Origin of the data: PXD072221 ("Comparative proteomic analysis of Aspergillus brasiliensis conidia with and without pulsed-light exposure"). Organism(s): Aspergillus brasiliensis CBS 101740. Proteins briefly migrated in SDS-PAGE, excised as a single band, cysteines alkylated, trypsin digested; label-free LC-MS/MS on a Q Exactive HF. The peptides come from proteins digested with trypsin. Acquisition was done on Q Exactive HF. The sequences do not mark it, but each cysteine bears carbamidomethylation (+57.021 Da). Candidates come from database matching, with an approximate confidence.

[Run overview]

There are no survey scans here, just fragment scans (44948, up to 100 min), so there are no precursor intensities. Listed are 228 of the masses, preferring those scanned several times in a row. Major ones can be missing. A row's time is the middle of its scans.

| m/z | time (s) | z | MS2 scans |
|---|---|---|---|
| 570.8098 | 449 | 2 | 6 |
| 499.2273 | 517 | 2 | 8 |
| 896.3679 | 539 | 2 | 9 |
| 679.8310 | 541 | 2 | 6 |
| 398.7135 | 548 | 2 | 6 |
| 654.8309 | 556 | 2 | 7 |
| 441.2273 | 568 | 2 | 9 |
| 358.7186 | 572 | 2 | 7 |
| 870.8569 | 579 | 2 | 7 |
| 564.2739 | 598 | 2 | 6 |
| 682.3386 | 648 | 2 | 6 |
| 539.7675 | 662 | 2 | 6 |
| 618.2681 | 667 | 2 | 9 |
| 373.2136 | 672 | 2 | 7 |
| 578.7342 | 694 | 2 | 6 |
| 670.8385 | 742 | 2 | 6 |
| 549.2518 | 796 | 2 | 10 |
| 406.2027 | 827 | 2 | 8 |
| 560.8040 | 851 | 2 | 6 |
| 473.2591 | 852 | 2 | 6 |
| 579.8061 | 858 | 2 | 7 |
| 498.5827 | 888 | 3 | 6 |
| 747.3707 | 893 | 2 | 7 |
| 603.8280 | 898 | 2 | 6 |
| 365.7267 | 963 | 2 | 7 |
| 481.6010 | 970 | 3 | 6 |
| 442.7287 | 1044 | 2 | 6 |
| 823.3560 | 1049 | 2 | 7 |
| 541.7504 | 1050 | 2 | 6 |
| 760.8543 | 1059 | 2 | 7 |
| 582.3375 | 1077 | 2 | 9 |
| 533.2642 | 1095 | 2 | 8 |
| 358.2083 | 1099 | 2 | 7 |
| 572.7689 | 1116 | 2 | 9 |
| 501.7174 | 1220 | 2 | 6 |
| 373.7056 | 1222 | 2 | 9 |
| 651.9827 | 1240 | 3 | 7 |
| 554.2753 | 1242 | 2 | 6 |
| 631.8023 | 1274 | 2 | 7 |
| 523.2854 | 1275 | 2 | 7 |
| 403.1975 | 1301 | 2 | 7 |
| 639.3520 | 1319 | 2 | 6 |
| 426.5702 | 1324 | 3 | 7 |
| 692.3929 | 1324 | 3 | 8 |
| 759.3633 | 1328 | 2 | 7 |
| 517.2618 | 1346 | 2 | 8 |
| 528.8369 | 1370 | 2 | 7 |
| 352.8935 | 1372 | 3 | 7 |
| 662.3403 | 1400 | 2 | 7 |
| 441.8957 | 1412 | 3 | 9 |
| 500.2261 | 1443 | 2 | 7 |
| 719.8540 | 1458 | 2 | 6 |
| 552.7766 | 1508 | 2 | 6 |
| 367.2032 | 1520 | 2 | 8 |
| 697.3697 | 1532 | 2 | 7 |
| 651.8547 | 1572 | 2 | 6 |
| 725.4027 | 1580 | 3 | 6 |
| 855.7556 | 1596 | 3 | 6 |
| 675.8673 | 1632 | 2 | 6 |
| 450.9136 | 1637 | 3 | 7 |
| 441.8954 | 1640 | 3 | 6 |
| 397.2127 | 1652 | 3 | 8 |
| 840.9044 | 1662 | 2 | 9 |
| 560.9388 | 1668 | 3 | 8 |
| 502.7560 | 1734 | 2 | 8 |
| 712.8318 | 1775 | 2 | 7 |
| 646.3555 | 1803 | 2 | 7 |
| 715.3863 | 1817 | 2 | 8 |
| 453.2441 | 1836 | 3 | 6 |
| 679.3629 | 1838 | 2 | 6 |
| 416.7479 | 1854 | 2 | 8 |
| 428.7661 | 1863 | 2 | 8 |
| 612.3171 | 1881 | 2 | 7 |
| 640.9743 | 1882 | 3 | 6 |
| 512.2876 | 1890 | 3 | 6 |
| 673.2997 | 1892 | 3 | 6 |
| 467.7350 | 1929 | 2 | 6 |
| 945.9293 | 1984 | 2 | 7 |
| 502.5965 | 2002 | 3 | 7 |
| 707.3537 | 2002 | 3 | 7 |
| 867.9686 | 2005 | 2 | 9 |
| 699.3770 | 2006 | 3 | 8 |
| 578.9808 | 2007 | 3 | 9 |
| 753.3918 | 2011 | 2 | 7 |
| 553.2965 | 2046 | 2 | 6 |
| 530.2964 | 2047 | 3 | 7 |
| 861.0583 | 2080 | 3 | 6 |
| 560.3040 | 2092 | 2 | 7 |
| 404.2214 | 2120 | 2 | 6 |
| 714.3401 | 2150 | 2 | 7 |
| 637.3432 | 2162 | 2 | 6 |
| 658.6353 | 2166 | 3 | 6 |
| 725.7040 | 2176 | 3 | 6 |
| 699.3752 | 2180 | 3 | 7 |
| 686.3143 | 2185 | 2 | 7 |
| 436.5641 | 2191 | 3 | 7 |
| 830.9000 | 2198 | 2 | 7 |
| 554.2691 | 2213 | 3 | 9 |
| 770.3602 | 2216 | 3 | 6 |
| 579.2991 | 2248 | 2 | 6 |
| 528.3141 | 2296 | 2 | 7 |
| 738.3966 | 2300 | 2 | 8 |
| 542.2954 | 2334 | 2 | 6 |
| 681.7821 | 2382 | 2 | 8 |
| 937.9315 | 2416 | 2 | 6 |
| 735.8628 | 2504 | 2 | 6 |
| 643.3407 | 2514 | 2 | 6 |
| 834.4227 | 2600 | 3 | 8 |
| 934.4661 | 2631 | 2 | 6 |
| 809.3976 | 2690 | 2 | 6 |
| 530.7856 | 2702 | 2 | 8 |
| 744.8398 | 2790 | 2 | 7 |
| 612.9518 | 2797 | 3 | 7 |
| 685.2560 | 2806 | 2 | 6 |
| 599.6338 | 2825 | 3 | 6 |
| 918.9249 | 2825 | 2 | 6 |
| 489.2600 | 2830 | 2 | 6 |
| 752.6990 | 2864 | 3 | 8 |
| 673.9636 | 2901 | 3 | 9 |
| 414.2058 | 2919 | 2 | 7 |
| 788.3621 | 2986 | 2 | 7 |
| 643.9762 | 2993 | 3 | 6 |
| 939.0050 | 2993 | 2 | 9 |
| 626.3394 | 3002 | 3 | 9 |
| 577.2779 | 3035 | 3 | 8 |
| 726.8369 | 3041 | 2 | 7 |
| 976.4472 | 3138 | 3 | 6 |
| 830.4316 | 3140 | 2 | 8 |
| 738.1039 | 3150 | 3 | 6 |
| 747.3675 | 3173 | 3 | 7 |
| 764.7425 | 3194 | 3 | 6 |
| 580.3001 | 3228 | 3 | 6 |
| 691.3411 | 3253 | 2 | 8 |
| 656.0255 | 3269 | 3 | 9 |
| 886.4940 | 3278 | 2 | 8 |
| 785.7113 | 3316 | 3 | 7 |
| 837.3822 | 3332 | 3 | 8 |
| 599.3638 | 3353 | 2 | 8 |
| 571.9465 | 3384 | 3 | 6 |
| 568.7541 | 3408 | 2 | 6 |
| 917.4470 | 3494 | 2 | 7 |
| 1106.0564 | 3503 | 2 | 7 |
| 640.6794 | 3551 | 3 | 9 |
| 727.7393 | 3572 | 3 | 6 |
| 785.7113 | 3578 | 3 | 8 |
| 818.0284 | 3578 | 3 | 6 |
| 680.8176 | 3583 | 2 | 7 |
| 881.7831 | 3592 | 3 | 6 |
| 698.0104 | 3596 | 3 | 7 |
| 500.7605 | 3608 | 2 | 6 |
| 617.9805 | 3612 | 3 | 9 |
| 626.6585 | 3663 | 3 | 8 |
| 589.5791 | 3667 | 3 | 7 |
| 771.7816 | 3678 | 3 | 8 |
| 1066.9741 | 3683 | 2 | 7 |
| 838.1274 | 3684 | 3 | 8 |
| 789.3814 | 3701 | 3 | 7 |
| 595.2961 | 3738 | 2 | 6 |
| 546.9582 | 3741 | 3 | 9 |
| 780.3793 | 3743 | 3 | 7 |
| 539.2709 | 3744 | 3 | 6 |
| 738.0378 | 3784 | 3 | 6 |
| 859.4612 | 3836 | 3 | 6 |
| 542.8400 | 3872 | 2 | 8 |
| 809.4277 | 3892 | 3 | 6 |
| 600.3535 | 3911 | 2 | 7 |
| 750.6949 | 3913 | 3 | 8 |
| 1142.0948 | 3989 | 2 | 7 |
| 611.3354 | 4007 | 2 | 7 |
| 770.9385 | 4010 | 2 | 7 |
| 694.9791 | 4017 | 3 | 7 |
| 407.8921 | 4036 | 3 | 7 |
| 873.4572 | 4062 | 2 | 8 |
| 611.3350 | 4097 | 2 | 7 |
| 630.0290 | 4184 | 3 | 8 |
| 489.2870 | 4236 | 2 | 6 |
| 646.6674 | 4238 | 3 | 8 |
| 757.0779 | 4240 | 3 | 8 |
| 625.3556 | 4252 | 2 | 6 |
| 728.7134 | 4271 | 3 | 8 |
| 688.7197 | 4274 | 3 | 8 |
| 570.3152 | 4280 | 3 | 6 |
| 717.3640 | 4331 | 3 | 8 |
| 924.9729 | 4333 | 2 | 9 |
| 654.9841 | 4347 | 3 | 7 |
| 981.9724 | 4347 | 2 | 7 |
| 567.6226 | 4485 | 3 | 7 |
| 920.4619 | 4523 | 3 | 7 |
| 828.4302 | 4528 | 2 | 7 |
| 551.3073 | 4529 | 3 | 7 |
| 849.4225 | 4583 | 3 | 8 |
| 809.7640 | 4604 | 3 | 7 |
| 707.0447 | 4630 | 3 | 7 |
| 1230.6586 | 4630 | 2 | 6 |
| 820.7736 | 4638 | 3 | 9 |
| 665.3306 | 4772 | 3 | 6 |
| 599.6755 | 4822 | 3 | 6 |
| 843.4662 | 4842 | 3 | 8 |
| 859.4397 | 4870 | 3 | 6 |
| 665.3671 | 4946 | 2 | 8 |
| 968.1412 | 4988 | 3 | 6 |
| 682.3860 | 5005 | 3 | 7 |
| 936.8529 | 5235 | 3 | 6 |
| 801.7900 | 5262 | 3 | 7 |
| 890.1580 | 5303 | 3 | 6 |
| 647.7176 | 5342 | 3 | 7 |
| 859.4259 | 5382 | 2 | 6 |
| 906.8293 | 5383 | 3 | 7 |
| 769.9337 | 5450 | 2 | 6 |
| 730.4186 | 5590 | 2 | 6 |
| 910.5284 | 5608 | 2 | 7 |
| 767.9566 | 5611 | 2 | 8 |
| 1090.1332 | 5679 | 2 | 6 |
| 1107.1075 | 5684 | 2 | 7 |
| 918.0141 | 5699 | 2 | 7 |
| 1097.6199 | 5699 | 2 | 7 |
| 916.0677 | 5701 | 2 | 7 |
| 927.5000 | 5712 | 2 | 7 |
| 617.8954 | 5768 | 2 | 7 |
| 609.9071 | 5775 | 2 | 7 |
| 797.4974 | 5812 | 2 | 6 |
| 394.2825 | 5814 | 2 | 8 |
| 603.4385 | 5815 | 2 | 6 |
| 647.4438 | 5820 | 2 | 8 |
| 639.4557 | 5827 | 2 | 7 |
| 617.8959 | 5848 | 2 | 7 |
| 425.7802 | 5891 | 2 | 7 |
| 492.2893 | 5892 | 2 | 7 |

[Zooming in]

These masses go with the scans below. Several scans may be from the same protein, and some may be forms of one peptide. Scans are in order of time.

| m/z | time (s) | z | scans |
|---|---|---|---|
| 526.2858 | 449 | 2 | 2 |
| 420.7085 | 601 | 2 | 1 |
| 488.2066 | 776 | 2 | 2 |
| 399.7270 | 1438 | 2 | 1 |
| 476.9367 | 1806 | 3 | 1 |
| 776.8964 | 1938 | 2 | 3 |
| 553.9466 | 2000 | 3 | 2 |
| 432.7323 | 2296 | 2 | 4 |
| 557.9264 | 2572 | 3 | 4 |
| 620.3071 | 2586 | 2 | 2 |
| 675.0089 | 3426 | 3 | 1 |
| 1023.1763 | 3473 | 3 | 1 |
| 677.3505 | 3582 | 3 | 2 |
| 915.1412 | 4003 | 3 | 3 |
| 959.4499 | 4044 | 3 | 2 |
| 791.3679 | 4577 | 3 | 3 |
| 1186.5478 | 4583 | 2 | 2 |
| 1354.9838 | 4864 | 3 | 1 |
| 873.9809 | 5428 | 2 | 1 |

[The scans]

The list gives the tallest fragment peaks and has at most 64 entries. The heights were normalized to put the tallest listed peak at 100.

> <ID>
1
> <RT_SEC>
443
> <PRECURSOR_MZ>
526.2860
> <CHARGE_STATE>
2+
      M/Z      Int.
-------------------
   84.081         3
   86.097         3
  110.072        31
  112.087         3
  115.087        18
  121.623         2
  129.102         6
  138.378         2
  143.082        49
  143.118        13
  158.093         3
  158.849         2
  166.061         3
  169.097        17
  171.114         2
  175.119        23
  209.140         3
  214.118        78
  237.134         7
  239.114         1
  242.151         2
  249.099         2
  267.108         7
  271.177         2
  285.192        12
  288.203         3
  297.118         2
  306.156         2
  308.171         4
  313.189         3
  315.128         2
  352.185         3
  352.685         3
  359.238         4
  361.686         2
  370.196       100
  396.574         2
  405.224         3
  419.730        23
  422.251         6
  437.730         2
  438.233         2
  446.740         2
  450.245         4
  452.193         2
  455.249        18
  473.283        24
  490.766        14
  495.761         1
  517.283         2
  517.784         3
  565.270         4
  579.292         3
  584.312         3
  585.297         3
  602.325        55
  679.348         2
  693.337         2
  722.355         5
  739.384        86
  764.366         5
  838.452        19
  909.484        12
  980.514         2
Rank 1: AAAVHENALR
P(correct): 99%
From: Nephrocystin 3-like N-terminal domain-containing protein (ASPBRDRAFT_211648, A0A1L9U3L0)
Interpreted peaks:
- y1, 175.119
- y2, 288.203
- y3, 359.238
- y4, 473.283
- y5, 602.325
- y6, 739.384
- y6^2, 370.196
- y7, 838.452
- y7^2, 419.730
- y8, 909.484
- y8^2, 455.249
- y9^2, 490.766
- b2, 143.082
- b3, 214.118
- b4, 313.189
- b5, 450.245
- b6, 579.292
- b7, 693.337
- b8, 764.366
- y1-NH3, 158.093
- y2-NH3, 271.177
- y5-H2O, 584.312
- y5-NH3, 585.297
- y6-NH3, 722.355
- y6-NH3^2, 361.686
- y8-NH3^2, 446.740
- a2, 115.087
- a4, 285.192
- a5, 422.251
- parent-H2O^2, 517.283
- AV-CO internal, 143.118
- AV internal, 171.114
- VH-CO internal, 209.140
- VH internal, 237.134
- HE-CO internal, 239.114
- AAV internal, 242.151
- HE-H2O internal, 249.099
- HE internal, 267.108
- ENA-H2O internal, 297.118
- AVH internal, 308.171
- ENA internal, 315.128
- imm(L/I), 86.097
- imm(H), 110.072
- imm(R-NH3), 112.087

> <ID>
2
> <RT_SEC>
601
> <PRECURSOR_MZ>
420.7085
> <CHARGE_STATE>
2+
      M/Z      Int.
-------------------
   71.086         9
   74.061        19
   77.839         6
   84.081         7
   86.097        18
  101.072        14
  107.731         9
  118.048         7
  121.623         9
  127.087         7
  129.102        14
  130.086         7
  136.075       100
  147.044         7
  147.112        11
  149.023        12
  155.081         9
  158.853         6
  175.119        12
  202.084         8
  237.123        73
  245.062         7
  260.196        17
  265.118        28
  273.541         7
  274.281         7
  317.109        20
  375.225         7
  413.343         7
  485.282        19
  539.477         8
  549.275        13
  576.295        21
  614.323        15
Rank 1: TYSNDLK
P(correct): 90%
From: Nephrocystin 3-like N-terminal domain-containing protein (ASPBRDRAFT_211648, A0A1L9U3L0)
Interpreted peaks:
- y1, 147.112
- y2, 260.196
- y3, 375.225
- y5, 576.295
- b2, 265.118
- y1-H2O, 129.102
- y1-NH3, 130.086
- a1, 74.061
- a2, 237.123
- SN internal, 202.084
- SND internal, 317.109
- imm(K-NH3), 84.081
- imm(L/I), 86.097
- imm(Y), 136.075

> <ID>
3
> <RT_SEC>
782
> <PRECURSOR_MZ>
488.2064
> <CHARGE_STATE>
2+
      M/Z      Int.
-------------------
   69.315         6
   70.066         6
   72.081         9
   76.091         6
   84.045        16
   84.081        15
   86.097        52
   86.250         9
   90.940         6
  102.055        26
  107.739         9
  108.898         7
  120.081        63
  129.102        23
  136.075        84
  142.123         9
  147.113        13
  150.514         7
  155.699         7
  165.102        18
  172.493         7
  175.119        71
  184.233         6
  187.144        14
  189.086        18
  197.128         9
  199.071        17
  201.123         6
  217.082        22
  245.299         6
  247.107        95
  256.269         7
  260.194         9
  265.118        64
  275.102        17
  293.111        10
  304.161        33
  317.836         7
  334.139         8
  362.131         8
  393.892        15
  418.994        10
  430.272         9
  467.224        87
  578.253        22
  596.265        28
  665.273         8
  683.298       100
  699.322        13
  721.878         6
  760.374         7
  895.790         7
Rank 1: EYSEYER
P(correct): 85%
From: Nephrocystin 3-like N-terminal domain-containing protein (ASPBRDRAFT_211648, A0A1L9U3L0)
Interpreted peaks:
- y1, 175.119
- y2, 304.161
- y3, 467.224
- y4, 596.265
- y5, 683.298
- b2, 293.111
- y4-H2O, 578.253
- b2-H2O, 275.102
- b3-H2O, 362.131
- a1, 102.055
- a2, 265.118
- SE-CO internal, 189.086
- SE-H2O internal, 199.071
- SE internal, 217.082
- imm(E-H2O), 84.045
- imm(Y), 136.075

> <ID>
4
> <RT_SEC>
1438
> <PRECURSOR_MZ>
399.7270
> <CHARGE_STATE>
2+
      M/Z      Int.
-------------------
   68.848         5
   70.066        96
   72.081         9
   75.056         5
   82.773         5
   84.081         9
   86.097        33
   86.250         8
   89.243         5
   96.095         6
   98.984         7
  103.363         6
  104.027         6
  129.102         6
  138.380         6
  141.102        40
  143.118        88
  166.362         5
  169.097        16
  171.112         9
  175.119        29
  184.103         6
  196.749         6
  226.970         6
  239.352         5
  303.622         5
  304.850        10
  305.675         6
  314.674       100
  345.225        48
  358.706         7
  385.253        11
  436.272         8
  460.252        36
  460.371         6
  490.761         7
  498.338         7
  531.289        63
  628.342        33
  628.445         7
Rank 1: GIPADGLR
P(correct): 98%
From: DUF676 domain-containing protein (ASPBRDRAFT_171236, A0A1L9URE2)
Interpreted peaks:
- y1, 175.119
- y3, 345.225
- y4, 460.252
- y5, 531.289
- y6, 628.342
- y6^2, 314.674
- b2, 171.112
- a2, 143.118
- PA-CO internal, 141.102
- PA internal, 169.097
- imm(P), 70.066
- imm(L/I), 86.097

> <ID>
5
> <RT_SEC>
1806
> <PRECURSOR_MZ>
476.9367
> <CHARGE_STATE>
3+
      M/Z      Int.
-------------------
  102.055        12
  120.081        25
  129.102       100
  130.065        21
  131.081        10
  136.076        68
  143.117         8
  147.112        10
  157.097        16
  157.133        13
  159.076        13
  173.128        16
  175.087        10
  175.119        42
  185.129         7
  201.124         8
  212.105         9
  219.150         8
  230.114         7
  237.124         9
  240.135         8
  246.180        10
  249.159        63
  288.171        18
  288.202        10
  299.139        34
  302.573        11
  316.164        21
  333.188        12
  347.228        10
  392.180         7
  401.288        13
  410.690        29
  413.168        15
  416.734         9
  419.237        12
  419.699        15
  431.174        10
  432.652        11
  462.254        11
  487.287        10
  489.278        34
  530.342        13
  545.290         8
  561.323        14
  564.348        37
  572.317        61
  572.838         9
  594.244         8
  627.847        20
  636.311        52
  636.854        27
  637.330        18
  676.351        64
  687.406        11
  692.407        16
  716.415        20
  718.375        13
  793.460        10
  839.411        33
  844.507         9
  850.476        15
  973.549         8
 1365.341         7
Rank 1: GVEGIEKWNLKR
P(correct): 99%
From: Nephrocystin 3-like N-terminal domain-containing protein (ASPBRDRAFT_211648, A0A1L9U3L0)
Interpreted peaks:
- y1, 175.119
- y4, 530.342
- y5, 716.415
- y6, 844.507
- y7, 973.549
- y7^2, 487.287
- y10^2, 636.854
- b2, 157.097
- b11^2, 627.847
- a2, 129.102
- imm(E), 102.055

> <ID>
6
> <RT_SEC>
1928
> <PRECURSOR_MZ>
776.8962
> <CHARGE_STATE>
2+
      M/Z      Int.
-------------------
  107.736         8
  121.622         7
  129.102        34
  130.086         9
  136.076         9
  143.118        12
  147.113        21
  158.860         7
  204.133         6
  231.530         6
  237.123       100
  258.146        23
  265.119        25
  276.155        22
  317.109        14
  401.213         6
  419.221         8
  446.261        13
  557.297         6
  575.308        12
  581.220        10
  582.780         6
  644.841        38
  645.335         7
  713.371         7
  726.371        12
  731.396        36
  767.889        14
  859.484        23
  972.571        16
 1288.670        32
Compared with scan 2, this peptide measures about 712.38 Da heavier. The peaks in common include scan 2's b2 and y1. Shifted by that mass: that scan's y2 to 972.571 (y9 here), y5 to 1288.670 (y12 here).
Rank 1: TYSNDLKGVEGIEK
P(correct): 99%
From: Nephrocystin 3-like N-terminal domain-containing protein (ASPBRDRAFT_211648, A0A1L9U3L0)
Interpreted peaks:
- y1, 147.113
- y2, 276.155
- y4, 446.261
- y5, 575.308
- y7, 731.396
- y8, 859.484
- y9, 972.571
- y12, 1288.670
- y12^2, 644.841
- y13^2, 726.371
- b2, 265.119
- b5, 581.220
- b11^2, 582.780
- y1-H2O, 129.102
- y1-NH3, 130.086
- y2-H2O, 258.146
- y5-H2O, 557.297
- a2, 237.123
- parent-H2O^2, 767.889
- SND internal, 317.109
- imm(Y), 136.076

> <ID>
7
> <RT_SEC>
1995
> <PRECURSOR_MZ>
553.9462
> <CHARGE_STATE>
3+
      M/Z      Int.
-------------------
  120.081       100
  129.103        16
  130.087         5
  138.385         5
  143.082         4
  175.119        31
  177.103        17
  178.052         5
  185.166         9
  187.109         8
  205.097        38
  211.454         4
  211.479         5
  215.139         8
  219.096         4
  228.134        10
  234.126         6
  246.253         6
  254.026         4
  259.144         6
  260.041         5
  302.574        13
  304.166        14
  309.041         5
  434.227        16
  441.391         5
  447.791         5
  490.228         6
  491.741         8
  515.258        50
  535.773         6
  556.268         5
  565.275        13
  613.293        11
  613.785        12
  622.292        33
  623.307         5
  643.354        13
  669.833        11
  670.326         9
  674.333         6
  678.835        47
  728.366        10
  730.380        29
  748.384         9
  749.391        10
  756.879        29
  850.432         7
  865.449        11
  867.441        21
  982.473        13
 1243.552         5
Rank 1: FGVLNFDHSKPQDR
P(correct): 99%
From: DUF676 domain-containing protein (ASPBRDRAFT_171236, A0A1L9URE2)
Interpreted peaks:
- y1, 175.119
- y4, 515.258
- y5, 643.354
- y6, 730.380
- y7, 867.441
- y7^2, 434.227
- y8, 982.473
- y8^2, 491.741
- y9^2, 565.275
- y10^2, 622.292
- y11^2, 678.835
- y12^2, 728.366
- y13^2, 756.879
- b2, 205.097
- b3, 304.166
- y7-NH3, 850.432
- y9-H2O^2, 556.268
- y10-NH3^2, 613.785
- y11-H2O^2, 669.833
- y11-NH3^2, 670.326
- b11-NH3^2, 613.293
- a2, 177.103
- LN internal, 228.134
- LNFD internal, 490.228
- imm(F), 120.081

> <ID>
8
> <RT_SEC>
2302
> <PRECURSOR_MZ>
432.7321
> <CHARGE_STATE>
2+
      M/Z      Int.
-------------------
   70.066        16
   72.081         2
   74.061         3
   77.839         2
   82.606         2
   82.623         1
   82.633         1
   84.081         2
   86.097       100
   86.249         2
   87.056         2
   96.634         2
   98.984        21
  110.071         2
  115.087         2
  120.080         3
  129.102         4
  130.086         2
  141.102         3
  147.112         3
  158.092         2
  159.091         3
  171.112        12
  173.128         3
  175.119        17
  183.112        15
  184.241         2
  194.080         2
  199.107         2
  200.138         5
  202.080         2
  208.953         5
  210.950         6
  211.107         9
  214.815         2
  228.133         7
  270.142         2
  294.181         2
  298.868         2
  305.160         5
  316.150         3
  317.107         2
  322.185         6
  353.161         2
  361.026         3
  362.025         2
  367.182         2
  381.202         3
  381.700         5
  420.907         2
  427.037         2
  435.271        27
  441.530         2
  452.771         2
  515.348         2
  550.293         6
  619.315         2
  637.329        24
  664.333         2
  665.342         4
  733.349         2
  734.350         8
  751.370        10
Rank 1: LNSDLFR
P(correct): 99%
From: Nephrocystin 3-like N-terminal domain-containing protein (ASPBRDRAFT_211648, A0A1L9U3L0)
Interpreted peaks:
- y1, 175.119
- y2, 322.185
- y3, 435.271
- y4, 550.293
- y5, 637.329
- y6, 751.370
- b2, 228.133
- y1-NH3, 158.092
- y2-NH3, 305.160
- y5-H2O, 619.315
- y6-H2O, 733.349
- y6-NH3, 734.350
- y6-H2O^2, 367.182
- b2-NH3, 211.107
- a2, 200.138
- NS internal, 202.080
- SDL internal, 316.150
- NSD internal, 317.107
- imm(L/I), 86.097
- imm(N), 87.056
- imm(F), 120.080

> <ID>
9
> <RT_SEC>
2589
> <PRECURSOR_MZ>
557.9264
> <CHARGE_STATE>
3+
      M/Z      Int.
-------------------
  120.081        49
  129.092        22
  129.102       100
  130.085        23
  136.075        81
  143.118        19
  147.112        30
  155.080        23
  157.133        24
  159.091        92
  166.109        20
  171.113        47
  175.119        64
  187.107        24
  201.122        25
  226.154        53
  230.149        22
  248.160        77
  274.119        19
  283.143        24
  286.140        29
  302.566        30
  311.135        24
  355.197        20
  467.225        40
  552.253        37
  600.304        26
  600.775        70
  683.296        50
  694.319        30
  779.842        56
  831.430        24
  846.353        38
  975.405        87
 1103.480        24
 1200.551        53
Compared with scan 3, this peptide measures about 696.36 Da heavier. Recurring here: scan 3's y1, y3 and y5.
Rank 1: LGDWPKEYSEYER
P(correct): 99%
From: Nephrocystin 3-like N-terminal domain-containing protein (ASPBRDRAFT_211648, A0A1L9U3L0)
Interpreted peaks:
- y1, 175.119
- y3, 467.225
- y5, 683.296
- y6, 846.353
- y7, 975.405
- y8^2, 552.253
- y9, 1200.551
- y9^2, 600.775
- y12^2, 779.842
- b2, 171.113
- b3, 286.140
- a2, 143.118
- PK internal, 226.154
- PKE internal, 355.197
- imm(Y), 136.075
- imm(W), 159.091

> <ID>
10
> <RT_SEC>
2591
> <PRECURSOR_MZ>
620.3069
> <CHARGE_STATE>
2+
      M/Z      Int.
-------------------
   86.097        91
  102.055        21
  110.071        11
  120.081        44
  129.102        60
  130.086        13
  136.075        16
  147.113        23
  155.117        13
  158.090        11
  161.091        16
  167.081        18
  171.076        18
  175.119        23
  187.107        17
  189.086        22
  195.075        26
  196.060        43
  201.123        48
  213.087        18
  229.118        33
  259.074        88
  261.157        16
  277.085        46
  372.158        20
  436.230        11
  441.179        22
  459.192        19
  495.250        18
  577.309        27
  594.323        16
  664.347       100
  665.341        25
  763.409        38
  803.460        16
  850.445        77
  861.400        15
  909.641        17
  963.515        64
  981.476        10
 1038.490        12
Rank 1: EM(+15.99)LSVSGTIMR
P(correct): 99%
From: Nephrocystin 3-like N-terminal domain-containing protein (ASPBRDRAFT_211648, A0A1L9U3L0)
Interpreted peaks:
- y1, 175.119
- y5, 577.309
- y6, 664.347
- y7, 763.409
- y8, 850.445
- y9, 963.515
- b2, 277.085
- y1-NH3, 158.090
- b2-CH4SO, 213.087
- b2-H2O, 259.074
- b3-H2O, 372.158
- b4-H2O, 459.192
- a1, 102.055
- SV internal, 187.107
- LS internal, 201.123
- imm(L/I), 86.097

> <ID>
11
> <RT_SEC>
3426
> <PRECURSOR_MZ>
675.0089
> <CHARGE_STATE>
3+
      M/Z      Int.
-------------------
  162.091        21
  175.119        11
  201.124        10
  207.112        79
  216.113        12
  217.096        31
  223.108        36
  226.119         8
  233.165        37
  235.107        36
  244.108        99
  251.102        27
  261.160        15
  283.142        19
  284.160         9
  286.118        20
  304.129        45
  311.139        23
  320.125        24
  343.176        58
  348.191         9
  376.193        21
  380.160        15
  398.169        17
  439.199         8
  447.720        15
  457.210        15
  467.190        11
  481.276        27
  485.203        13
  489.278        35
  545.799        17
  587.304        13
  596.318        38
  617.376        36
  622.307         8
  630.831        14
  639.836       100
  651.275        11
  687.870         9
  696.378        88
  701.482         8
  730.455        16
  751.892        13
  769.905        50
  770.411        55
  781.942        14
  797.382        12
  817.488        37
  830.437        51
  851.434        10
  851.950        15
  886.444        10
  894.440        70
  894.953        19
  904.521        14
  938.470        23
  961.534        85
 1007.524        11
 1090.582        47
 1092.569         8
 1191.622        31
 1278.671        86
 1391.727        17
Rank 1: FSSYFLSTEGSSLKLNSR
P(correct): 99%
From: Nephrocystin 3-like N-terminal domain-containing protein (ASPBRDRAFT_211648, A0A1L9U3L0)
Interpreted peaks:
- y1, 175.119
- y3, 376.193
- y4, 489.278
- y5, 617.376
- y6, 730.455
- y7, 817.488
- y8, 904.521
- y9, 961.534
- y9^2, 481.276
- y10, 1090.582
- y10^2, 545.799
- y11, 1191.622
- y11^2, 596.318
- y12, 1278.671
- y12^2, 639.836
- y13, 1391.727
- y13^2, 696.378
- y14^2, 769.905
- y15^2, 851.434
- y16^2, 894.953
- y17^2, 938.470
- b2, 235.107
- b4, 485.203
- y11-H2O^2, 587.304
- y12-H2O^2, 630.831
- y13-NH3^2, 687.870
- y16-NH3^2, 886.444
- b2-H2O, 217.096
- b3-H2O, 304.129
- b4-H2O, 467.190
- a2, 207.112
- a4, 457.210
- LS internal, 201.124
- SY-CO internal, 223.108
- FL-CO internal, 233.165
- SY internal, 251.102
- FL internal, 261.160
- YF-CO internal, 283.142
- YF internal, 311.139
- FLS internal, 348.191
- SYF-H2O internal, 380.160
- SYF internal, 398.169
- y14^2 M+1, 770.411

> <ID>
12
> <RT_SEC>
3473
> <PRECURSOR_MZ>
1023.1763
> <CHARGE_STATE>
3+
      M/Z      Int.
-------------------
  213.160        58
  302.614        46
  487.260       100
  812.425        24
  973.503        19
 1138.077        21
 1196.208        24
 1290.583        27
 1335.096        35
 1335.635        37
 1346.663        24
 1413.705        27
Rank 1: VLVSPASGHQLNQHYLDTM(+15.99)FPLDPTNR selected as M+1
P(correct): 55%
From: DUF676 domain-containing protein (ASPBRDRAFT_171236, A0A1L9URE2), if the peptide is right
Interpreted peaks:
- y4, 487.260
- y7, 812.425
- b2, 213.160

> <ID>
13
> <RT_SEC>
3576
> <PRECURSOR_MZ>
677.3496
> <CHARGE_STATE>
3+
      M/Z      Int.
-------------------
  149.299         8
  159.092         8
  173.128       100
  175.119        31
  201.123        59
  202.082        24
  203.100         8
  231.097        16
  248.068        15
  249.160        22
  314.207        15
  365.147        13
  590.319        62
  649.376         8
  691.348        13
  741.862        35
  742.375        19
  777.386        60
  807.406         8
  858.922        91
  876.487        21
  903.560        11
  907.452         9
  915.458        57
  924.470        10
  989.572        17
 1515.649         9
Rank 1: SLLYATSDVRDCYVLVR
P(correct): 99%
From: DUF676 domain-containing protein (ASPBRDRAFT_171236, A0A1L9URE2)
Interpreted peaks:
- y1, 175.119
- y9^2, 590.319
- y11^2, 691.348
- y13^2, 777.386
- y14^2, 858.922
- y15^2, 915.458
- b2, 201.123
- b3, 314.207
- a2, 173.128

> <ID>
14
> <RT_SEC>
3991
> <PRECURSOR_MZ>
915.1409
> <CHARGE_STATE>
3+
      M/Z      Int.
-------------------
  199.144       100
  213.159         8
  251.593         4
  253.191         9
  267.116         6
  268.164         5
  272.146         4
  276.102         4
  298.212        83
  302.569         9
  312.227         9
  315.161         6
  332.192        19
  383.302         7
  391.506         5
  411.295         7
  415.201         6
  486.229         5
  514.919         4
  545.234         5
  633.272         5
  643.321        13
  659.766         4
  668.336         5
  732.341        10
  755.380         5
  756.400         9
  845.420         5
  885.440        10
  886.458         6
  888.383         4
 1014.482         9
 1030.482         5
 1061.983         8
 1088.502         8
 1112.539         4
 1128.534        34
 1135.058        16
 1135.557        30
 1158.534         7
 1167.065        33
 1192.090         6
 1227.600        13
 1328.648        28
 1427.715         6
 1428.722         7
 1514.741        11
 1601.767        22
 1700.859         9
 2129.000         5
Rank 1: unassigned

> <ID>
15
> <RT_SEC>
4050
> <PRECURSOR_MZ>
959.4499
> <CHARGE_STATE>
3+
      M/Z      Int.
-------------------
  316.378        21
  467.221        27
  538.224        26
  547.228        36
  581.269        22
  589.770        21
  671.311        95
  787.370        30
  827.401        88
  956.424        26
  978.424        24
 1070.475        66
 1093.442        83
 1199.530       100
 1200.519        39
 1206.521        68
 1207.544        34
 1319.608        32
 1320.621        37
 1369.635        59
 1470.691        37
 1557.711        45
Rank 1: FGSGRAEASDDLLSTGIENEGVGFYER
P(correct): 90%
From: Nephrocystin 3-like N-terminal domain-containing protein (ASPBRDRAFT_211648, A0A1L9U3L0)
Interpreted peaks:
- y3, 467.221
- y5, 671.311
- y7, 827.401
- y9, 1070.475
- y10, 1199.530
- y12, 1369.635
- y13, 1470.691
- y14, 1557.711
- b10, 978.424
- b11, 1093.442
- b11^2, 547.228
- b12, 1206.521
- b13, 1319.608
- b11-H2O^2, 538.224
- b13 M+1, 1320.621

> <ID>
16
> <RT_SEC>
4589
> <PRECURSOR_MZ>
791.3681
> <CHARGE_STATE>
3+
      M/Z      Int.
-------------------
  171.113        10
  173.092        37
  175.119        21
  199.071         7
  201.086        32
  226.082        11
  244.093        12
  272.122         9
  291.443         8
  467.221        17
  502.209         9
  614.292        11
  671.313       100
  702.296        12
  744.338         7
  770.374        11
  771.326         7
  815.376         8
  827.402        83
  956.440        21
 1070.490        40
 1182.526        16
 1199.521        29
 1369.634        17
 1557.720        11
Against scan 15, this peptide measures about 504.25 Da lighter. Recurring here: that scan's y3, y5, y7, y9, y10, y12 and y14. Shifted by that mass: that scan's b13 to 815.376 (b8 here).
Rank 1: AEASDDLLSTGIENEGVGFYER
P(correct): 99%
From: Nephrocystin 3-like N-terminal domain-containing protein (ASPBRDRAFT_211648, A0A1L9U3L0)
Interpreted peaks:
- y1, 175.119
- y3, 467.221
- y4, 614.292
- y5, 671.313
- y6, 770.374
- y7, 827.402
- y8, 956.440
- y9, 1070.490
- y10, 1199.521
- y12, 1369.634
- y14, 1557.720
- b2, 201.086
- b3, 272.122
- b7, 702.296
- b8, 815.376
- y10-NH3, 1182.526
- a2, 173.092
- GI internal, 171.113
- EN-H2O internal, 226.082
- EN internal, 244.093

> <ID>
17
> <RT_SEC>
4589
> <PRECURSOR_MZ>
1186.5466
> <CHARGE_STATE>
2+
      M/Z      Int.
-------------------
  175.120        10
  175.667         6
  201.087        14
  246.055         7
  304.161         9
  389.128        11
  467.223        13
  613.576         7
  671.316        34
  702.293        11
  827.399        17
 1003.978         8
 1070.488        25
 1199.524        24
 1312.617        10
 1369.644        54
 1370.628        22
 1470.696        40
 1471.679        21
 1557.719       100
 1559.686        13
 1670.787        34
Same neutral mass as scan 16, at another charge and at about the same time. Shared peaks include that scan's y1, y3, y5, y7, y9, y10, y12 and y14.
Rank 1: AEASDDLLSTGIENEGVGFYER
P(correct): 99%
From: Nephrocystin 3-like N-terminal domain-containing protein (ASPBRDRAFT_211648, A0A1L9U3L0)
Interpreted peaks:
- y1, 175.120
- y2, 304.161
- y3, 467.223
- y5, 671.316
- y7, 827.399
- y9, 1070.488
- y10, 1199.524
- y11, 1312.617
- y12, 1369.644
- y13, 1470.696
- y14, 1557.719
- y15, 1670.787
- b2, 201.087
- b7, 702.293
- ASDD internal, 389.128

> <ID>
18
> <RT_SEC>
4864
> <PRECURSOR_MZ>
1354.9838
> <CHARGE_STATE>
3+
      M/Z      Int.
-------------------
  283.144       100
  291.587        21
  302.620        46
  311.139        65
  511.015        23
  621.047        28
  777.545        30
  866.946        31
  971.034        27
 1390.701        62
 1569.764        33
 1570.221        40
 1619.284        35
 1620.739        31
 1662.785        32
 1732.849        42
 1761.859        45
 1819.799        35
Rank 1: YFIDPTSVSASEMEAGVISGLSSPASSPGVGAEEEGKYVR selected as M+2
P(correct): 60%
From: Nephrocystin 3-like N-terminal domain-containing protein (ASPBRDRAFT_211648, A0A1L9U3L0), if the peptide is right
Interpreted peaks:
- y13, 1390.701
- y17, 1732.849
- y32^2, 1569.764
- y33^2, 1619.284
- y34^2, 1662.785
- y36^2, 1761.859
- b2, 311.139
- a2, 283.144

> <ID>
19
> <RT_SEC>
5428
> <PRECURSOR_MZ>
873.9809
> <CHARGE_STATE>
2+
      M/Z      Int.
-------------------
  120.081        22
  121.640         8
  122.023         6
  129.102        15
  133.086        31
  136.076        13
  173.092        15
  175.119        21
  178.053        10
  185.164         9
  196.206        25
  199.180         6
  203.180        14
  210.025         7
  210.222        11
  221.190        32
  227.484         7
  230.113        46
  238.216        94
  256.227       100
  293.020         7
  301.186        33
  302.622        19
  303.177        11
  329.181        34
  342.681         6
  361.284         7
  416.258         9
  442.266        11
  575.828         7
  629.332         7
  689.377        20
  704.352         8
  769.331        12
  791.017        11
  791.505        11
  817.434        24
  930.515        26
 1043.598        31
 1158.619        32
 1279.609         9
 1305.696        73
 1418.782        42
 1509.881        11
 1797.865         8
Rank 1: TAGVIFDIIQCLIQR
P(correct): 99%
From: DUF676 domain-containing protein (ASPBRDRAFT_171236, A0A1L9URE2)
Interpreted peaks:
- y1, 175.119
- y2, 303.177
- y3, 416.258
- y5, 689.377
- y8, 1043.598
- y9, 1158.619
- y10, 1305.696
- y11, 1418.782
- b2, 173.092
- b3, 230.113
- b4, 329.181
- b5, 442.266
- b7, 704.352
- b8, 817.434
- b9, 930.515
- a4, 301.186
- imm(F), 120.081

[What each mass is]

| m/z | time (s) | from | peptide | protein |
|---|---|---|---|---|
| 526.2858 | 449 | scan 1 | AAAVHENALR | Nephrocystin 3-like N-terminal domain-containing protein (A0A1L9U3L0) |
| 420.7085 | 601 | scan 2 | TYSNDLK | Nephrocystin 3-like N-terminal domain-containing protein (A0A1L9U3L0) |
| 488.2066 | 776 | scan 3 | EYSEYER | Nephrocystin 3-like N-terminal domain-containing protein (A0A1L9U3L0) |
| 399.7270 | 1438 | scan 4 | GIPADGLR | DUF676 domain-containing protein (A0A1L9URE2) |
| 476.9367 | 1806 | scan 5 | GVEGIEKWNLKR | Nephrocystin 3-like N-terminal domain-containing protein (A0A1L9U3L0) |
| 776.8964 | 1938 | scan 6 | TYSNDLKGVEGIEK | Nephrocystin 3-like N-terminal domain-containing protein (A0A1L9U3L0) |
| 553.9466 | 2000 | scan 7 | FGVLNFDHSKPQDR | DUF676 domain-containing protein (A0A1L9URE2) |
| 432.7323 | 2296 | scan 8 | LNSDLFR | Nephrocystin 3-like N-terminal domain-containing protein (A0A1L9U3L0) |
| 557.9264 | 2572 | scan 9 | LGDWPKEYSEYER | Nephrocystin 3-like N-terminal domain-containing protein (A0A1L9U3L0) |
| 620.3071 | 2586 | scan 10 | EM(+15.99)LSVSGTIMR | Nephrocystin 3-like N-terminal domain-containing protein (A0A1L9U3L0) |
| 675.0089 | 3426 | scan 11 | FSSYFLSTEGSSLKLNSR | Nephrocystin 3-like N-terminal domain-containing protein (A0A1L9U3L0) |
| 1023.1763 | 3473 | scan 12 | VLVSPASGHQLNQHYLDTM(+15.99)FPLDPTNR selected as M+1 (uncertain) | DUF676 domain-containing protein (A0A1L9URE2), if the peptide is right |
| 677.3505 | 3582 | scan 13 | SLLYATSDVRDCYVLVR | DUF676 domain-containing protein (A0A1L9URE2) |
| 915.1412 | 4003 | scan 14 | no label | - |
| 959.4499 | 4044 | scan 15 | FGSGRAEASDDLLSTGIENEGVGFYER | Nephrocystin 3-like N-terminal domain-containing protein (A0A1L9U3L0) |
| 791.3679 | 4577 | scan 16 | AEASDDLLSTGIENEGVGFYER | Nephrocystin 3-like N-terminal domain-containing protein (A0A1L9U3L0) |
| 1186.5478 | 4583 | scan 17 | AEASDDLLSTGIENEGVGFYER | Nephrocystin 3-like N-terminal domain-containing protein (A0A1L9U3L0) |
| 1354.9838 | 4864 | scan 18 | YFIDPTSVSASEMEAGVISGLSSPASSPGVGAEEEGKYVR selected as M+2 (uncertain) | Nephrocystin 3-like N-terminal domain-containing protein (A0A1L9U3L0), if the peptide is right |
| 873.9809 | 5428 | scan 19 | TAGVIFDIIQCLIQR | DUF676 domain-containing protein (A0A1L9URE2) |

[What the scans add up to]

- Scans 1, 2, 3, 5, 6, 8, 9, 10, 11, 15, 16 and 17: 11 peptides of Nephrocystin 3-like N-terminal domain-containing protein (ASPBRDRAFT_211648, A0A1L9U3L0). These scans cover residues 1659-1676, 1770-1780, 1927-1936 and 1989-2054 of its 2059 residues. Scan 18 may belong here too.
- Scans 4, 7, 13 and 19: 4 peptides of DUF676 domain-containing protein (ASPBRDRAFT_171236, A0A1L9URE2). These scans cover residues 122-129, 182-213 and 314-327 of its 450 residues. Scan 12 may belong here too.